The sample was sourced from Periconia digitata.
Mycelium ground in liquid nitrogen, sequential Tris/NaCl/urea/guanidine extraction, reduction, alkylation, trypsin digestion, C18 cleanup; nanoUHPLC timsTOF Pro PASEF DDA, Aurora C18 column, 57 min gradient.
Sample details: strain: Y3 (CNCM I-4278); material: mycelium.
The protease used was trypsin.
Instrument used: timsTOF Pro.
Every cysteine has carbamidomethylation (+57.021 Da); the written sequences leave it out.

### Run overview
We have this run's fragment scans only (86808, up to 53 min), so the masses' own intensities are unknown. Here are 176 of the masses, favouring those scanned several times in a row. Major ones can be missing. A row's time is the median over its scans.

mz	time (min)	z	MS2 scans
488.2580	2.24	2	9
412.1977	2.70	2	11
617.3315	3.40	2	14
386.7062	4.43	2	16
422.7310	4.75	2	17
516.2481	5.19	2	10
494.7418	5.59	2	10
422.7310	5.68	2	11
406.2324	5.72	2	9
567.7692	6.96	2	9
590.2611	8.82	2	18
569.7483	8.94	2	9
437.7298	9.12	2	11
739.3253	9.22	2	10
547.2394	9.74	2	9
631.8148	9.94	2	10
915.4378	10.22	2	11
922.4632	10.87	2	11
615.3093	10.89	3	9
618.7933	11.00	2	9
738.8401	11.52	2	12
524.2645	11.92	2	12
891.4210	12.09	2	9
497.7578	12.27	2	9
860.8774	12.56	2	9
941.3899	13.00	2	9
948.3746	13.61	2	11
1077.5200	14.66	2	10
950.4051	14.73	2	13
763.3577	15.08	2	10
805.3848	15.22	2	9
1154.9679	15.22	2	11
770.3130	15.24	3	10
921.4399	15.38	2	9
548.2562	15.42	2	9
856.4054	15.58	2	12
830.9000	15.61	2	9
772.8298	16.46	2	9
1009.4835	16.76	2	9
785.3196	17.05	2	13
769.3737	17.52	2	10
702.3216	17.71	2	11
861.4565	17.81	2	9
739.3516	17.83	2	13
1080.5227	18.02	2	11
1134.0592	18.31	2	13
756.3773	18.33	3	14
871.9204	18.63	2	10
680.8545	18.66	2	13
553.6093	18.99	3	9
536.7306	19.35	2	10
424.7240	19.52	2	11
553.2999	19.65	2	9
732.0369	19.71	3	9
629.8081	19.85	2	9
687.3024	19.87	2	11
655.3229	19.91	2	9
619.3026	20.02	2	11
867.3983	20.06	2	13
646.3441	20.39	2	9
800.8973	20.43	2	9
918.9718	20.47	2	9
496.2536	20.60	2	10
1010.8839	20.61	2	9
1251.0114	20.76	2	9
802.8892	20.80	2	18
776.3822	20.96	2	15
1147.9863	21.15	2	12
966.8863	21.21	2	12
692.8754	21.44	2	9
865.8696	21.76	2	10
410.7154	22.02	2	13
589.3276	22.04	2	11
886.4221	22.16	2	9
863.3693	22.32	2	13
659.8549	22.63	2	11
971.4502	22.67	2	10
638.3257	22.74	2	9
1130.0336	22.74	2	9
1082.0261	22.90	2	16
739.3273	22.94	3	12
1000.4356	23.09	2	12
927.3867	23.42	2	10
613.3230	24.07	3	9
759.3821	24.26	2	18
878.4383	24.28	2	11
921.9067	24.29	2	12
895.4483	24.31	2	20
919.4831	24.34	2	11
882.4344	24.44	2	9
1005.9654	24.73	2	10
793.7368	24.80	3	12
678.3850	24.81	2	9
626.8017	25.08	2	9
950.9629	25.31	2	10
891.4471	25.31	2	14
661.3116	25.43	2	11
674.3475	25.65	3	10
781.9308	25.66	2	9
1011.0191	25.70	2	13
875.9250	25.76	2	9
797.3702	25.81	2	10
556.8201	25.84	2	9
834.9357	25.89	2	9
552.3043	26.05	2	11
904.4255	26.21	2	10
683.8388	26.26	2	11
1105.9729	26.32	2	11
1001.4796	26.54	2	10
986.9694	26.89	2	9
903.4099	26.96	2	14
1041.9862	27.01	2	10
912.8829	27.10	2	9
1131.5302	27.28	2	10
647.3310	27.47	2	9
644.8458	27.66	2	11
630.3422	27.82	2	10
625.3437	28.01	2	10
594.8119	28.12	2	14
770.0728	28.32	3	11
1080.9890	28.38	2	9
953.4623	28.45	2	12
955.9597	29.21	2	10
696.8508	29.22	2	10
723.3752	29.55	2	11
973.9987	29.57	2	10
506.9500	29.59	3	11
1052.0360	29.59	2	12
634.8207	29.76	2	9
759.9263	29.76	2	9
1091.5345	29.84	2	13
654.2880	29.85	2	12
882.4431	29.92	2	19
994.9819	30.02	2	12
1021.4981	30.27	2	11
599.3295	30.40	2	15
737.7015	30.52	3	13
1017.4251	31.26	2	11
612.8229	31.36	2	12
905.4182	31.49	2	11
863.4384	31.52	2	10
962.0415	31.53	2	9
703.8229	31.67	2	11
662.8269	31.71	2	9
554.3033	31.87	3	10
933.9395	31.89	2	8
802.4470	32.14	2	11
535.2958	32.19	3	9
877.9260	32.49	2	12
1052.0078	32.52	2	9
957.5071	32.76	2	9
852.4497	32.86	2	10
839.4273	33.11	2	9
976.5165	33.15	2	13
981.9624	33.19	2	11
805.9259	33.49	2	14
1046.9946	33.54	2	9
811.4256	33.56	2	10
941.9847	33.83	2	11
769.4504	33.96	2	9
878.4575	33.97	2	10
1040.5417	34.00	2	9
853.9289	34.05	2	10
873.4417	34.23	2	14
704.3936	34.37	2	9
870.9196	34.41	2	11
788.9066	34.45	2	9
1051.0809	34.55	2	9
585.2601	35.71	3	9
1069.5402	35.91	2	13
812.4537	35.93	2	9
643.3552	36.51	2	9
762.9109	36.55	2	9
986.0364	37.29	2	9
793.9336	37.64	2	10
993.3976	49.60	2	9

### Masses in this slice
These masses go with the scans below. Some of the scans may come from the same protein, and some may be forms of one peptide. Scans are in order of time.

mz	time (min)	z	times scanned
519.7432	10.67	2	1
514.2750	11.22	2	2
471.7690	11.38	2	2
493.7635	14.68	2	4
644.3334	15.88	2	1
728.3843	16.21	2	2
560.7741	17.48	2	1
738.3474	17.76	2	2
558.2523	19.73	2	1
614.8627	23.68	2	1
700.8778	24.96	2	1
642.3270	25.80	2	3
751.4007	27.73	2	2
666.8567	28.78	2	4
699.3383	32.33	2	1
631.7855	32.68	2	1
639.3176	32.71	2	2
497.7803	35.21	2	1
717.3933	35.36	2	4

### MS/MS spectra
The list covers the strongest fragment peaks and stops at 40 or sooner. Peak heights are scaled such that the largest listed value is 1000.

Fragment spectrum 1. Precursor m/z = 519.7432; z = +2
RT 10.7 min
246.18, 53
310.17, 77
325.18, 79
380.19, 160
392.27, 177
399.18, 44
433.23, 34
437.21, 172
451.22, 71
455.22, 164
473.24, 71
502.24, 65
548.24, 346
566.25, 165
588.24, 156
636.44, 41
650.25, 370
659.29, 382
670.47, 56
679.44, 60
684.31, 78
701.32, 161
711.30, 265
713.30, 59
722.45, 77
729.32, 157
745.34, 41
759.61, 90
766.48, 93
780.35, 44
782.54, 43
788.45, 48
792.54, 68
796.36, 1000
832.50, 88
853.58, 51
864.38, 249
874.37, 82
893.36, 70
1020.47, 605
Interpretation: ELHADYYK
Confidence: 0.98
Protein: asparagine--tRNA ligase (PDIGIT_LOCUS8044, A0A9W4XK71)
Assigned peaks: 310.17 y2; 380.19 b3; 437.21 int(LHAD); 451.22 b4; 455.22 y7++; 473.24 y3; 548.24 b5-H2O; 566.25 b5; 659.29 y5; 701.32 a6; 711.30 b6-H2O; 729.32 b6; 796.36 y6; 874.37 b7-H2O

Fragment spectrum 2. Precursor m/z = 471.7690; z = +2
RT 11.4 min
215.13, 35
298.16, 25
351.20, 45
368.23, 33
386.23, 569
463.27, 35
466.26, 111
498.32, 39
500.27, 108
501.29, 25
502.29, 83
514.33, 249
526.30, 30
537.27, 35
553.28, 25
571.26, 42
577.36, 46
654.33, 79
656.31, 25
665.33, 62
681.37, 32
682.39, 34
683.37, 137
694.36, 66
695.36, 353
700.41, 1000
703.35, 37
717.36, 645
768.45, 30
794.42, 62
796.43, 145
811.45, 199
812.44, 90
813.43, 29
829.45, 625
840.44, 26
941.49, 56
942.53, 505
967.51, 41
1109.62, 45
Interpretation: LEWKPAAK
Confidence: 0.99
Protein: asparagine--tRNA ligase (PDIGIT_LOCUS8044, A0A9W4XK71)
Assigned peaks: 215.13 a2; 386.23 y4; 514.33 y5; 700.41 y6; 796.43 b7; 811.45 y7-H2O; 812.44 y7-NH3; 829.45 y7; 942.53 prec

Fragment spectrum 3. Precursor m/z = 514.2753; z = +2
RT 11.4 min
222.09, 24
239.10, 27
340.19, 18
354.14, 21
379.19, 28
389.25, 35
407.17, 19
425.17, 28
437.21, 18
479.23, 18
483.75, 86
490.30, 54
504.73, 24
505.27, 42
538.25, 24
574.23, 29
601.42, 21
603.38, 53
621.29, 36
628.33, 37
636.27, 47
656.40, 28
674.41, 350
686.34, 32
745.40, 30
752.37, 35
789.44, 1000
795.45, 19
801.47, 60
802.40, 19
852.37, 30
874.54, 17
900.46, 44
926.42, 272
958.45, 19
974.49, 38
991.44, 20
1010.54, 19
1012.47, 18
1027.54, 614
Interpretation: THDALTLTR
Confidence: 0.99
Protein: asparagine--tRNA ligase (PDIGIT_LOCUS8044, A0A9W4XK71)
Assigned peaks: 354.14 b3; 389.25 y3; 407.17 b4-H2O; 490.30 y4; 505.27 prec-H2O++; 538.25 b5; 603.38 y5; 621.29 b6-H2O; 656.40 y6-H2O; 674.41 y6; 789.44 y7; 1027.54 prec

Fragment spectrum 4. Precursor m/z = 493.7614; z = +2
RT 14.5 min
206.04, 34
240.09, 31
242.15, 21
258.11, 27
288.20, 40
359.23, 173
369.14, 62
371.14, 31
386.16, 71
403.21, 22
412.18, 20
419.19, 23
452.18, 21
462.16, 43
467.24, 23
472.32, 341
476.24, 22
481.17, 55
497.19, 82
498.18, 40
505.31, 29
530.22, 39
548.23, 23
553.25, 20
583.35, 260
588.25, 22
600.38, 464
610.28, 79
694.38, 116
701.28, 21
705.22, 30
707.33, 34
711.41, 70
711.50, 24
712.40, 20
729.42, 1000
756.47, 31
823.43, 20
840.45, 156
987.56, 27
Interpretation: EQEQLALR
Confidence: 0.99
Protein: asparagine--tRNA ligase (PDIGIT_LOCUS8044, A0A9W4XK71)
Assigned peaks: 240.09 b2-H2O; 242.15 int(QL); 258.11 b2; 288.20 y2; 359.23 y3; 369.14 b3-H2O; 386.16 int(QEQ); 472.32 y4; 497.19 b4-H2O; 498.18 b4-NH3; 583.35 y5-NH3; 600.38 y5; 610.28 b5-H2O; 711.41 y6-H2O; 712.40 y6-NH3; 729.42 y6; 840.45 y7-NH3

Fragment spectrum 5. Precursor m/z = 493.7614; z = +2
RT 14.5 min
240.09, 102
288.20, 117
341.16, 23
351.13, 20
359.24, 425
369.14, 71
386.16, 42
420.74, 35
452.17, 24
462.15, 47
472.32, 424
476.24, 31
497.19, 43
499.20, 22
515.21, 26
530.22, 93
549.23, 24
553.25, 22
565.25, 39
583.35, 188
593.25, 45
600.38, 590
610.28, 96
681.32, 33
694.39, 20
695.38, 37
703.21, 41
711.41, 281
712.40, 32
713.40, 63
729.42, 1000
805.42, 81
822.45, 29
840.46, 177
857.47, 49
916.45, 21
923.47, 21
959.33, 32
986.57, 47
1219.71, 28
Same precursor as scan 4 and at about the same time. The peaks in common include scan 4's y2, y3, y4, y5 and y6.
Interpretation: EQEQLALR
Confidence: 0.99
Protein: asparagine--tRNA ligase (PDIGIT_LOCUS8044, A0A9W4XK71)
Assigned peaks: 240.09 b2-H2O; 288.20 y2; 359.24 y3; 369.14 b3-H2O; 420.74 y7-NH3++; 472.32 y4; 497.19 b4-H2O; 515.21 b4; 583.35 y5-NH3; 600.38 y5; 610.28 b5-H2O; 681.32 b6-H2O; 711.41 y6-H2O; 712.40 y6-NH3; 729.42 y6; 840.46 y7-NH3; 857.47 y7

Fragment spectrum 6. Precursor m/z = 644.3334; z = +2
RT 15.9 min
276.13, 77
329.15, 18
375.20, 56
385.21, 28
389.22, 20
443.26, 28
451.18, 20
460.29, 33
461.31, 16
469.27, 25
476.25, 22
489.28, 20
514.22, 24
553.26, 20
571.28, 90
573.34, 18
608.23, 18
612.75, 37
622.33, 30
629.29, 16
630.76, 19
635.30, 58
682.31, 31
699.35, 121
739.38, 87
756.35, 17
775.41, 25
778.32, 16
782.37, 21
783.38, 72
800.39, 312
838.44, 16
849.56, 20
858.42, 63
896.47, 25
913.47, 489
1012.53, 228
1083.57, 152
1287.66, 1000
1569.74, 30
Interpretation: GFAVLTQGETHK
Confidence: 0.99
Protein: asparagine--tRNA ligase (PDIGIT_LOCUS8044, A0A9W4XK71)
Assigned peaks: 276.13 b3; 375.20 b4; 385.21 y3; 571.28 y5; 682.31 y6-NH3; 699.35 y6; 782.37 y7-H2O; 783.38 y7-NH3; 800.39 y7; 913.47 y8; 1012.53 y9; 1083.57 y10; 1287.66 prec

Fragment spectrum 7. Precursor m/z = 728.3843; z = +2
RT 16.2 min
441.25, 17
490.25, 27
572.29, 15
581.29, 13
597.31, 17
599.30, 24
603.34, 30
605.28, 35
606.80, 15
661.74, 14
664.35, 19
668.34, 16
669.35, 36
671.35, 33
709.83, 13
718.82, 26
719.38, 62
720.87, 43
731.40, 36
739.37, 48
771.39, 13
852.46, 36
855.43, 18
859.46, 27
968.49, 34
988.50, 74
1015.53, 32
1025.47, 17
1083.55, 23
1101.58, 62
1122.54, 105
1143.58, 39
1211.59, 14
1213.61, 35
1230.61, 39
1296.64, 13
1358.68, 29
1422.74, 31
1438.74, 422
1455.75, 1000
Interpretation: QAIQYLAAHSPTR
Confidence: 0.90
Protein: Oxidoreductase (PDIGIT_LOCUS1341, A0A9W4U1L1)
Assigned peaks: 441.25 b4; 490.25 b9-NH3++; 572.29 y10++; 597.31 y5; 664.35 y12++; 668.34 y6; 719.38 prec-H2O++; 739.37 y7; 771.39 b7-NH3; 852.46 y8; 859.46 b8; 1015.53 y9; 1083.55 b10; 1143.58 y10; 1455.75 prec
Looks chimeric with: VQELEQQLNQTK [z=2] - 603.34 y5; 731.40 y6; 968.49 b8; 988.50 y8; 1101.58 y9; 1230.61 y10; 1358.68 y11

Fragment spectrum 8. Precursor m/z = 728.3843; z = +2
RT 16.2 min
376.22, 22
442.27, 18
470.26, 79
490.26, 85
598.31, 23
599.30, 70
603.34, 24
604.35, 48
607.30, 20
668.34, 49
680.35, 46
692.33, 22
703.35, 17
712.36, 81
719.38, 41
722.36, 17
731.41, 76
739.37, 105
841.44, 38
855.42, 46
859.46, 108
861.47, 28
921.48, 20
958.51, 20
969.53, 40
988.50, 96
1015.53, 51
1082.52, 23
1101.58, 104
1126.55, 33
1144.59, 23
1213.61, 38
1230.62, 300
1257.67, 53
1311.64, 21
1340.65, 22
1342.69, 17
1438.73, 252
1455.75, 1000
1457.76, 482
The same precursor as scan 7 and at about the same time. The peaks in common include that scan's b8, y6, y7 and y9.
Interpretation: QAIQYLAAHSPTR
Confidence: 0.90
Protein: Oxidoreductase (PDIGIT_LOCUS1341, A0A9W4U1L1)
Assigned peaks: 490.26 b9-NH3++; 668.34 y6; 719.38 prec-H2O++; 722.36 y7-NH3; 739.37 y7; 859.46 b8; 1015.53 y9; 1126.55 y10-NH3
Looks chimeric with: VQELEQQLNQTK [z=2] - 376.22 y3; 599.30 b5; 731.41 y6; 855.42 b7

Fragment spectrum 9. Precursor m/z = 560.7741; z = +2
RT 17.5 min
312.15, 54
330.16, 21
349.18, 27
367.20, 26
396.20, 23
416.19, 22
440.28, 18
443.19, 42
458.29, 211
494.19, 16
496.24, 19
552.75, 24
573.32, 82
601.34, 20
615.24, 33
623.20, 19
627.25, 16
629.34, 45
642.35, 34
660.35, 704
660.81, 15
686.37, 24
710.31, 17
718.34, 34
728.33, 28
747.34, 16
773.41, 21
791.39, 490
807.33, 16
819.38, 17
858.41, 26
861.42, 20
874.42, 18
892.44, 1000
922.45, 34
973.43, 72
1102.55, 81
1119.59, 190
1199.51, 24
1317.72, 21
Interpretation: EVTMSDPTIK
Confidence: 0.99
Protein: asparagine--tRNA ligase (PDIGIT_LOCUS8044, A0A9W4XK71)
Assigned peaks: 312.15 b3-H2O; 330.16 b3; 396.20 y7++; 440.28 y4-H2O; 443.19 b4-H2O; 458.29 y4; 573.32 y5; 642.35 y6-H2O; 660.35 y6; 791.39 y7; 874.42 y8-H2O; 892.44 y8

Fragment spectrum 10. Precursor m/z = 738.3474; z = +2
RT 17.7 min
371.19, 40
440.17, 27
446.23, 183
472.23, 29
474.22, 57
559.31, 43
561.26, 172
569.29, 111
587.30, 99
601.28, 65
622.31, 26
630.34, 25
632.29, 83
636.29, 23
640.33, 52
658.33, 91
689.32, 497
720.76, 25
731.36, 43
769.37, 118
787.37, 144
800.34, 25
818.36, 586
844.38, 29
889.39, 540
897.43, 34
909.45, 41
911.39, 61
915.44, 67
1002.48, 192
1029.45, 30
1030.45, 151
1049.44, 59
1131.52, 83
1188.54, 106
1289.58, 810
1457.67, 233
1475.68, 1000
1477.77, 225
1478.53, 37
Interpretation: SVTGELAEGADPSSR
Confidence: 0.99
Protein: asparagine--tRNA ligase (PDIGIT_LOCUS8044, A0A9W4XK71)
Assigned peaks: 446.23 y4; 474.22 b5; 561.26 y5; 569.29 b6-H2O; 587.30 b6; 630.34 a7; 632.29 y6; 636.29 y13-H2O++; 640.33 b7-H2O; 658.33 b7; 689.32 y7; 769.37 b8-H2O; 787.37 b8; 800.34 y8-H2O; 818.36 y8; 889.39 y9; 897.43 b10-H2O; 915.44 b10; 1002.48 y10; 1030.45 b11; 1131.52 y11; 1188.54 y12; 1289.58 y13; 1475.68 prec

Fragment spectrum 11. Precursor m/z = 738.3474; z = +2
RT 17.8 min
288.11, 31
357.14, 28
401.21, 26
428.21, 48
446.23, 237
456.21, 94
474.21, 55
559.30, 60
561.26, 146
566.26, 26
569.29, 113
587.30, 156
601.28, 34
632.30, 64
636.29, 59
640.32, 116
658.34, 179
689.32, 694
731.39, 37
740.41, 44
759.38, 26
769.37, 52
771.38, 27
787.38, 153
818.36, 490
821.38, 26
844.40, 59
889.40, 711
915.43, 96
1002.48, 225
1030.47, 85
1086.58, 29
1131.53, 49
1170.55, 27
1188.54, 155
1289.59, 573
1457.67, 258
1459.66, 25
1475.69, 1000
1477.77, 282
The same precursor as scan 10 and at about the same time. The peaks in common include that scan's y6, y7, y8, y9, y10, y11, y12 and y13.
Interpretation: SVTGELAEGADPSSR
Confidence: 0.99
Protein: asparagine--tRNA ligase (PDIGIT_LOCUS8044, A0A9W4XK71)
Assigned peaks: 446.23 y4; 456.21 b5-H2O; 474.21 b5; 561.26 y5; 566.26 y11++; 569.29 b6-H2O; 587.30 b6; 632.30 y6; 636.29 y13-H2O++; 640.32 b7-H2O; 658.34 b7; 689.32 y7; 769.37 b8-H2O; 787.38 b8; 818.36 y8; 844.40 b9; 889.40 y9; 915.43 b10; 1002.48 y10; 1030.47 b11; 1131.53 y11; 1170.55 y12-H2O; 1188.54 y12; 1289.59 y13; 1475.69 prec

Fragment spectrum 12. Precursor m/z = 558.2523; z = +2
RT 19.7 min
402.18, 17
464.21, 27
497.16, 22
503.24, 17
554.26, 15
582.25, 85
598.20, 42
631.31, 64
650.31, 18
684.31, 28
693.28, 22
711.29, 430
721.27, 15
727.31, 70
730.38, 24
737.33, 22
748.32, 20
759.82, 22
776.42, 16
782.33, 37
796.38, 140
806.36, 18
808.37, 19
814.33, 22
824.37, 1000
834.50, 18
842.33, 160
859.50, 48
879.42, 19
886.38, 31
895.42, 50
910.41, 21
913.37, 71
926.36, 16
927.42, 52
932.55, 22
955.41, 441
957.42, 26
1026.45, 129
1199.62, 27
Interpretation: IDSHEELMAA
Confidence: 0.98
Protein: asparagine--tRNA ligase (PDIGIT_LOCUS8044, A0A9W4XK71)
Assigned peaks: 554.26 a5; 582.25 b5; 693.28 b6-H2O; 711.29 b6; 796.38 a7; 806.36 b7-H2O; 824.37 b7; 927.42 a8; 955.41 b8; 1026.45 b9

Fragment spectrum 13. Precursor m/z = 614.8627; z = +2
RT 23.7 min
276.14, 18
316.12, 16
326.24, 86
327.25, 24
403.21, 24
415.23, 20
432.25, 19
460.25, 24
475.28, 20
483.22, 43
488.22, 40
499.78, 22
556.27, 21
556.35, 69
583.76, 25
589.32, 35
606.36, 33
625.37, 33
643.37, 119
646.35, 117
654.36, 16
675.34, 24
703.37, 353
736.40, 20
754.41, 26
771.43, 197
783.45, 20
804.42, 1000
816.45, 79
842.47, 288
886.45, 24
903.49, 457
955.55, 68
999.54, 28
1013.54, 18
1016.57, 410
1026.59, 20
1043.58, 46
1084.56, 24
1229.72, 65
Interpretation: VILVTGGNTGLGK
Confidence: 0.99
Protein: Oxidoreductase (PDIGIT_LOCUS1341, A0A9W4U1L1)
Assigned peaks: 326.24 b3; 475.28 y5; 499.78 y11-H2O++; 589.32 y6; 606.36 prec-NH3++; 646.35 y7; 703.37 y8; 804.42 y9; 886.45 y10-NH3; 903.49 y10; 999.54 y11-NH3; 1016.57 y11
Looks chimeric with: GAFLAQSPQLAK [z=2] - 643.37 y6; 675.34 b7; 771.43 y7; 842.47 y8; 955.55 y9; 1013.54 b10

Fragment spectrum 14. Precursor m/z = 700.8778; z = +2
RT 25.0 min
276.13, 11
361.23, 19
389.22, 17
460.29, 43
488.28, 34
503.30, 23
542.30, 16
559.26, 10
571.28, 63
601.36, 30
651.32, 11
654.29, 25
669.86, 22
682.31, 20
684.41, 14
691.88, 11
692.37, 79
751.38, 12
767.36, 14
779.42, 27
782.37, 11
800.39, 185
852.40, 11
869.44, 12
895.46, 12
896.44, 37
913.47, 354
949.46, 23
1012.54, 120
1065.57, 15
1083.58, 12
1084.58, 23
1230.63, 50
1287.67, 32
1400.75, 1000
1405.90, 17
Against scan 6, this peptide measures about 113.09 Da heavier. Recurring here: scan 6's y5, y7, y8, y9 and y10. Shifted by that mass: scan 6's b3 to 389.22 (b4 here), b4 to 488.28 (b5 here).
Interpretation: LGFAVLTQGETHK
Confidence: 0.99
Protein: asparagine--tRNA ligase (PDIGIT_LOCUS8044, A0A9W4XK71)
Assigned peaks: 361.23 a4; 389.22 b4; 460.29 a5; 488.28 b5; 542.30 y10++; 571.28 y5; 601.36 b6; 682.31 y6-NH3; 684.41 b7-H2O; 691.88 prec-H2O++; 692.37 prec-NH3++; 782.37 y7-H2O; 800.39 y7; 895.46 y8-H2O; 896.44 y8-NH3; 913.47 y8; 1012.54 y9; 1065.57 y10-H2O; 1083.58 y10; 1230.63 y11; 1287.67 y12; 1400.75 prec

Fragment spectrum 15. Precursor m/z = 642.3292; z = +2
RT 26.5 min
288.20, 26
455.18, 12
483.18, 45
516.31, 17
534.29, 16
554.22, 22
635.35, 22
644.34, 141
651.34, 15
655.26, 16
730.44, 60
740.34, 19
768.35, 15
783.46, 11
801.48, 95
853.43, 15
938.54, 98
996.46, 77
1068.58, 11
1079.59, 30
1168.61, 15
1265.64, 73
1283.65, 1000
Interpretation: DTEHATLLDLR
Confidence: 0.99
Protein: asparagine--tRNA ligase (PDIGIT_LOCUS8044, A0A9W4XK71)
Assigned peaks: 288.20 y2; 455.18 a4; 483.18 b4; 516.31 y4; 534.29 y9++; 554.22 b5; 655.26 b6; 730.44 y6; 768.35 b7; 783.46 y7-H2O; 801.48 y7; 938.54 y8; 996.46 b9; 1168.61 y10; 1283.65 prec

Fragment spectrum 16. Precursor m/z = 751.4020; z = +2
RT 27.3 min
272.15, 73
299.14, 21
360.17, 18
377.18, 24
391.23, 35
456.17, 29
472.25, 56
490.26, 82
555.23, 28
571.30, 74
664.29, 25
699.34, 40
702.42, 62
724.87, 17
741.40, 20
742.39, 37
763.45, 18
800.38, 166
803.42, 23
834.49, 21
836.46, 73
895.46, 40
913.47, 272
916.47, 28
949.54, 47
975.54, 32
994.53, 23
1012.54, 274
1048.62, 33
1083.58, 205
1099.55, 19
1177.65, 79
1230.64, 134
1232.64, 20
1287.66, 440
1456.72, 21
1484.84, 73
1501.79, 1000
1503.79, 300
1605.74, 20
Against scan 14, this peptide measures about 101.05 Da heavier. The peaks in common include that scan's y7, y8, y9, y10, y11 and y12. Moved by the same mass: that scan's b4 to 490.26 (b5 here), b6 to 702.42 (b7 here).
Interpretation: TLGFAVLTQGETHK
Confidence: 0.99
Protein: asparagine--tRNA ligase (PDIGIT_LOCUS8044, A0A9W4XK71)
Assigned peaks: 472.25 b5-H2O; 490.26 b5; 699.34 y6; 702.42 b7; 742.39 prec-H2O++; 800.38 y7; 895.46 y8-H2O; 913.47 y8; 994.53 y9-H2O; 1012.54 y9; 1083.58 y10; 1099.55 b11-H2O; 1230.64 y11; 1287.66 y12; 1501.79 prec
Looks chimeric with: YYEVILVDPQHK [z=2] - 456.17 b3; 836.46 y7; 949.54 y8; 1177.65 y10

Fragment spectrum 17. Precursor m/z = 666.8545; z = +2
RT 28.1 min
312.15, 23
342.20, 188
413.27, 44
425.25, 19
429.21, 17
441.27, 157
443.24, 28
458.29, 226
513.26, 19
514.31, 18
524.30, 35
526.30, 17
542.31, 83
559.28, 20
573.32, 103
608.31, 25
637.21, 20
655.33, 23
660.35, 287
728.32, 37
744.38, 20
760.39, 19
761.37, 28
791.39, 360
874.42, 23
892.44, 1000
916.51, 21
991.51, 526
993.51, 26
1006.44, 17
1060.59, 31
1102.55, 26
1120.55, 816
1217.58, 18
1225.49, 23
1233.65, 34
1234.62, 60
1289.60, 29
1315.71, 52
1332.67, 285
Against scan 9, the neutral mass is about 212.16 Da heavier. The peaks in common include that scan's y4, y5, y6, y7 and y8. Moved by the same mass: scan 9's b3 to 542.31 (b5 here).
Interpretation: VLEVTMSDPTIK
Confidence: 0.99
Protein: asparagine--tRNA ligase (PDIGIT_LOCUS8044, A0A9W4XK71)
Assigned peaks: 342.20 b3; 413.27 a4; 441.27 b4; 458.29 y4; 524.30 b5-H2O; 542.31 b5; 573.32 y5; 608.31 y11-H2O++; 660.35 y6; 760.39 b7; 791.39 y7; 874.42 y8-H2O; 892.44 y8; 991.51 y9; 1102.55 y10-H2O; 1120.55 y10; 1233.65 y11

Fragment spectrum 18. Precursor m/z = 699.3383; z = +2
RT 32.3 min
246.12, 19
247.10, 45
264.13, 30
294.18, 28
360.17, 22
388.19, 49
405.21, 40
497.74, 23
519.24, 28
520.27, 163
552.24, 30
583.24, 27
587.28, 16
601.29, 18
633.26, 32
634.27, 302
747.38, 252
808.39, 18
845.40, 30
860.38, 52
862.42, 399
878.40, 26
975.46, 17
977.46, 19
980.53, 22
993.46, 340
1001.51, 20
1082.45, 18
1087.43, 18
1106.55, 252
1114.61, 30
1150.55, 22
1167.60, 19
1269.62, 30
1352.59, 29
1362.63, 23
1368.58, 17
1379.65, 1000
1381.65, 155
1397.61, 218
Interpretation: QYIMDLNPEFK
Confidence: 0.99
Protein: asparagine--tRNA ligase (PDIGIT_LOCUS8044, A0A9W4XK71)
Assigned peaks: 264.13 a2; 294.18 y2; 388.19 b3-NH3; 405.21 b3; 520.27 y4; 633.26 b5-H2O; 845.40 y7-NH3; 860.38 b7-H2O; 862.42 y7; 878.40 b7; 975.46 b8; 993.46 y8; 1106.55 y9; 1269.62 y10

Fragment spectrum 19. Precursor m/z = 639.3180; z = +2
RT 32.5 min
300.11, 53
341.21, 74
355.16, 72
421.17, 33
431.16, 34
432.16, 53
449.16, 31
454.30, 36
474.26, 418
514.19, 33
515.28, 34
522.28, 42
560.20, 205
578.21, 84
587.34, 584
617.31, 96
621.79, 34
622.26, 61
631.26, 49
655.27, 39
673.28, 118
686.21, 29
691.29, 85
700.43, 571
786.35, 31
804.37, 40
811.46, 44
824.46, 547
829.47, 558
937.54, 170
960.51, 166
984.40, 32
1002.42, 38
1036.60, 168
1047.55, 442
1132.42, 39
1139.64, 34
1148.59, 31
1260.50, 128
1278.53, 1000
Interpretation: ETSMEILGELR
Confidence: 0.99
Protein: asparagine--tRNA ligase (PDIGIT_LOCUS8044, A0A9W4XK71)
Assigned peaks: 300.11 b3-H2O; 431.16 b4-H2O; 449.16 b4; 474.26 y4; 560.20 b5-H2O; 578.21 b5; 587.34 y5; 673.28 b6-H2O; 691.29 b6; 700.43 y6; 786.35 b7-H2O; 804.37 b7; 811.46 y7-H2O; 829.47 y7; 960.51 y8; 1047.55 y9; 1148.59 y10

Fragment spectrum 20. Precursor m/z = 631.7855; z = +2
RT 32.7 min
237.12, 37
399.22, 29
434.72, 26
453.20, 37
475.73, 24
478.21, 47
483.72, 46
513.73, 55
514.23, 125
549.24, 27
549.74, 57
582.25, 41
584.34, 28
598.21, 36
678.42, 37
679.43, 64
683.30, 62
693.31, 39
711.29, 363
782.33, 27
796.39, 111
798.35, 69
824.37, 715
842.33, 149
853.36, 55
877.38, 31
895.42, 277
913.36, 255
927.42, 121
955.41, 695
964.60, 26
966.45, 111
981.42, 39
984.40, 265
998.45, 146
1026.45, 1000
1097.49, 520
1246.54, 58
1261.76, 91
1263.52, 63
Against scan 12, this peptide measures about 147.07 Da heavier. Recurring here: scan 12's b5, b6, b7, b8 and b9.
Interpretation: IDSHEELMAAF
Confidence: 0.99
Protein: asparagine--tRNA ligase (PDIGIT_LOCUS8044, A0A9W4XK71)
Assigned peaks: 237.12 y2; 453.20 b4; 478.21 b8++; 513.73 b9++; 549.24 b10++; 582.25 b5; 711.29 b6; 824.37 b7; 927.42 a8; 955.41 b8; 998.45 a9; 1026.45 b9; 1097.49 b10

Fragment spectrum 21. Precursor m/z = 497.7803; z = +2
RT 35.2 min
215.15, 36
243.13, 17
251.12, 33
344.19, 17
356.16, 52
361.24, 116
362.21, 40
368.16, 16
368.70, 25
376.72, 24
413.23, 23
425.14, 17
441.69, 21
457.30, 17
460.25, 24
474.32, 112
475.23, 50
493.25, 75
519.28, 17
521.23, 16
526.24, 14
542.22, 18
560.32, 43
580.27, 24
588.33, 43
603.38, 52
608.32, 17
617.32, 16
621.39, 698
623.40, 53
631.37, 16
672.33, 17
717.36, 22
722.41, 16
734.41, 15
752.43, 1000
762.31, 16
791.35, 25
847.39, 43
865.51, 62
Interpretation: ELMFITLK
Confidence: 0.99
Protein: asparagine--tRNA ligase (PDIGIT_LOCUS8044, A0A9W4XK71)
Assigned peaks: 243.13 b2; 356.16 b3-H2O; 361.24 y3; 376.72 y6++; 457.30 y4-NH3; 474.32 y4; 521.23 b4; 603.38 y5-H2O; 621.39 y5; 717.36 b6-H2O; 734.41 y6-H2O; 752.43 y6; 865.51 y7

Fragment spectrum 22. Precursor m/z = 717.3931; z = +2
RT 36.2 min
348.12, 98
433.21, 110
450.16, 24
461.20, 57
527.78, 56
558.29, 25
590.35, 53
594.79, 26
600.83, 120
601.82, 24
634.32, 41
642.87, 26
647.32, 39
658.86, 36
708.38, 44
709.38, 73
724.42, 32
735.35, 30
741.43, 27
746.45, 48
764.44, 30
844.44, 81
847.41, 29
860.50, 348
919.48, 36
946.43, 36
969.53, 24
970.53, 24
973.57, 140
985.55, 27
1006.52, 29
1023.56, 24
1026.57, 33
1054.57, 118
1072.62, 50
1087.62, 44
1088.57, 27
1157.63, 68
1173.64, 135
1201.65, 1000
Interpretation: MTDIINRPIFLT
Confidence: 0.99
Protein: asparagine--tRNA ligase (PDIGIT_LOCUS8044, A0A9W4XK71)
Assigned peaks: 348.12 b3; 433.21 a4; 461.20 b4; 527.78 b9++; 590.35 y5; 642.87 y11-H2O++; 708.38 prec-H2O++; 746.45 y6; 844.44 b7; 860.50 y7; 973.57 y8; 1026.57 a9; 1054.57 b9; 1173.64 a10; 1201.65 b10

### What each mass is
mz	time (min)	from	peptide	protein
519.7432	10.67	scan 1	ELHADYYK	asparagine--tRNA ligase (A0A9W4XK71)
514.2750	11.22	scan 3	THDALTLTR	asparagine--tRNA ligase (A0A9W4XK71)
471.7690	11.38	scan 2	LEWKPAAK	asparagine--tRNA ligase (A0A9W4XK71)
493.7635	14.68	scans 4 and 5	EQEQLALR	asparagine--tRNA ligase (A0A9W4XK71)
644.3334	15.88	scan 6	GFAVLTQGETHK	asparagine--tRNA ligase (A0A9W4XK71)
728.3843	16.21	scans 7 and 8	QAIQYLAAHSPTR	Oxidoreductase (A0A9W4U1L1)
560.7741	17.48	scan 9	EVTMSDPTIK	asparagine--tRNA ligase (A0A9W4XK71)
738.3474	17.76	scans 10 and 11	SVTGELAEGADPSSR	asparagine--tRNA ligase (A0A9W4XK71)
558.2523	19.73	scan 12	IDSHEELMAA	asparagine--tRNA ligase (A0A9W4XK71)
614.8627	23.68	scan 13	VILVTGGNTGLGK	Oxidoreductase (A0A9W4U1L1)
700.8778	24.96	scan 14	LGFAVLTQGETHK	asparagine--tRNA ligase (A0A9W4XK71)
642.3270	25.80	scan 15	DTEHATLLDLR	asparagine--tRNA ligase (A0A9W4XK71)
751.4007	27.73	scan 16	TLGFAVLTQGETHK	asparagine--tRNA ligase (A0A9W4XK71)
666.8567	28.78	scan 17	VLEVTMSDPTIK	asparagine--tRNA ligase (A0A9W4XK71)
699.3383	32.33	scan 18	QYIMDLNPEFK	asparagine--tRNA ligase (A0A9W4XK71)
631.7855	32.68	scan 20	IDSHEELMAAF	asparagine--tRNA ligase (A0A9W4XK71)
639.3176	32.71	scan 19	ETSMEILGELR	asparagine--tRNA ligase (A0A9W4XK71)
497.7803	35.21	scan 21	ELMFITLK	asparagine--tRNA ligase (A0A9W4XK71)
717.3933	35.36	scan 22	MTDIINRPIFLT	asparagine--tRNA ligase (A0A9W4XK71)

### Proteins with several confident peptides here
- Scans 1, 2, 3, 4, 5, 6, 9, 10, 11, 12, 14, 15, 16, 17, 18, 19, 20, 21 and 22: 17 peptides of asparagine--tRNA ligase (PDIGIT_LOCUS8044, A0A9W4XK71). These scans cover residues 29-42, 48-70, 90-97, 165-172, 189-208, 221-228, 249-259, 387-409, 454-465 and 506-516 of its 575 residues.
- Scans 7, 8 and 13: 2 peptides of Oxidoreductase (PDIGIT_LOCUS1341, A0A9W4U1L1). These scans cover residues 18-43 of its 309 residues.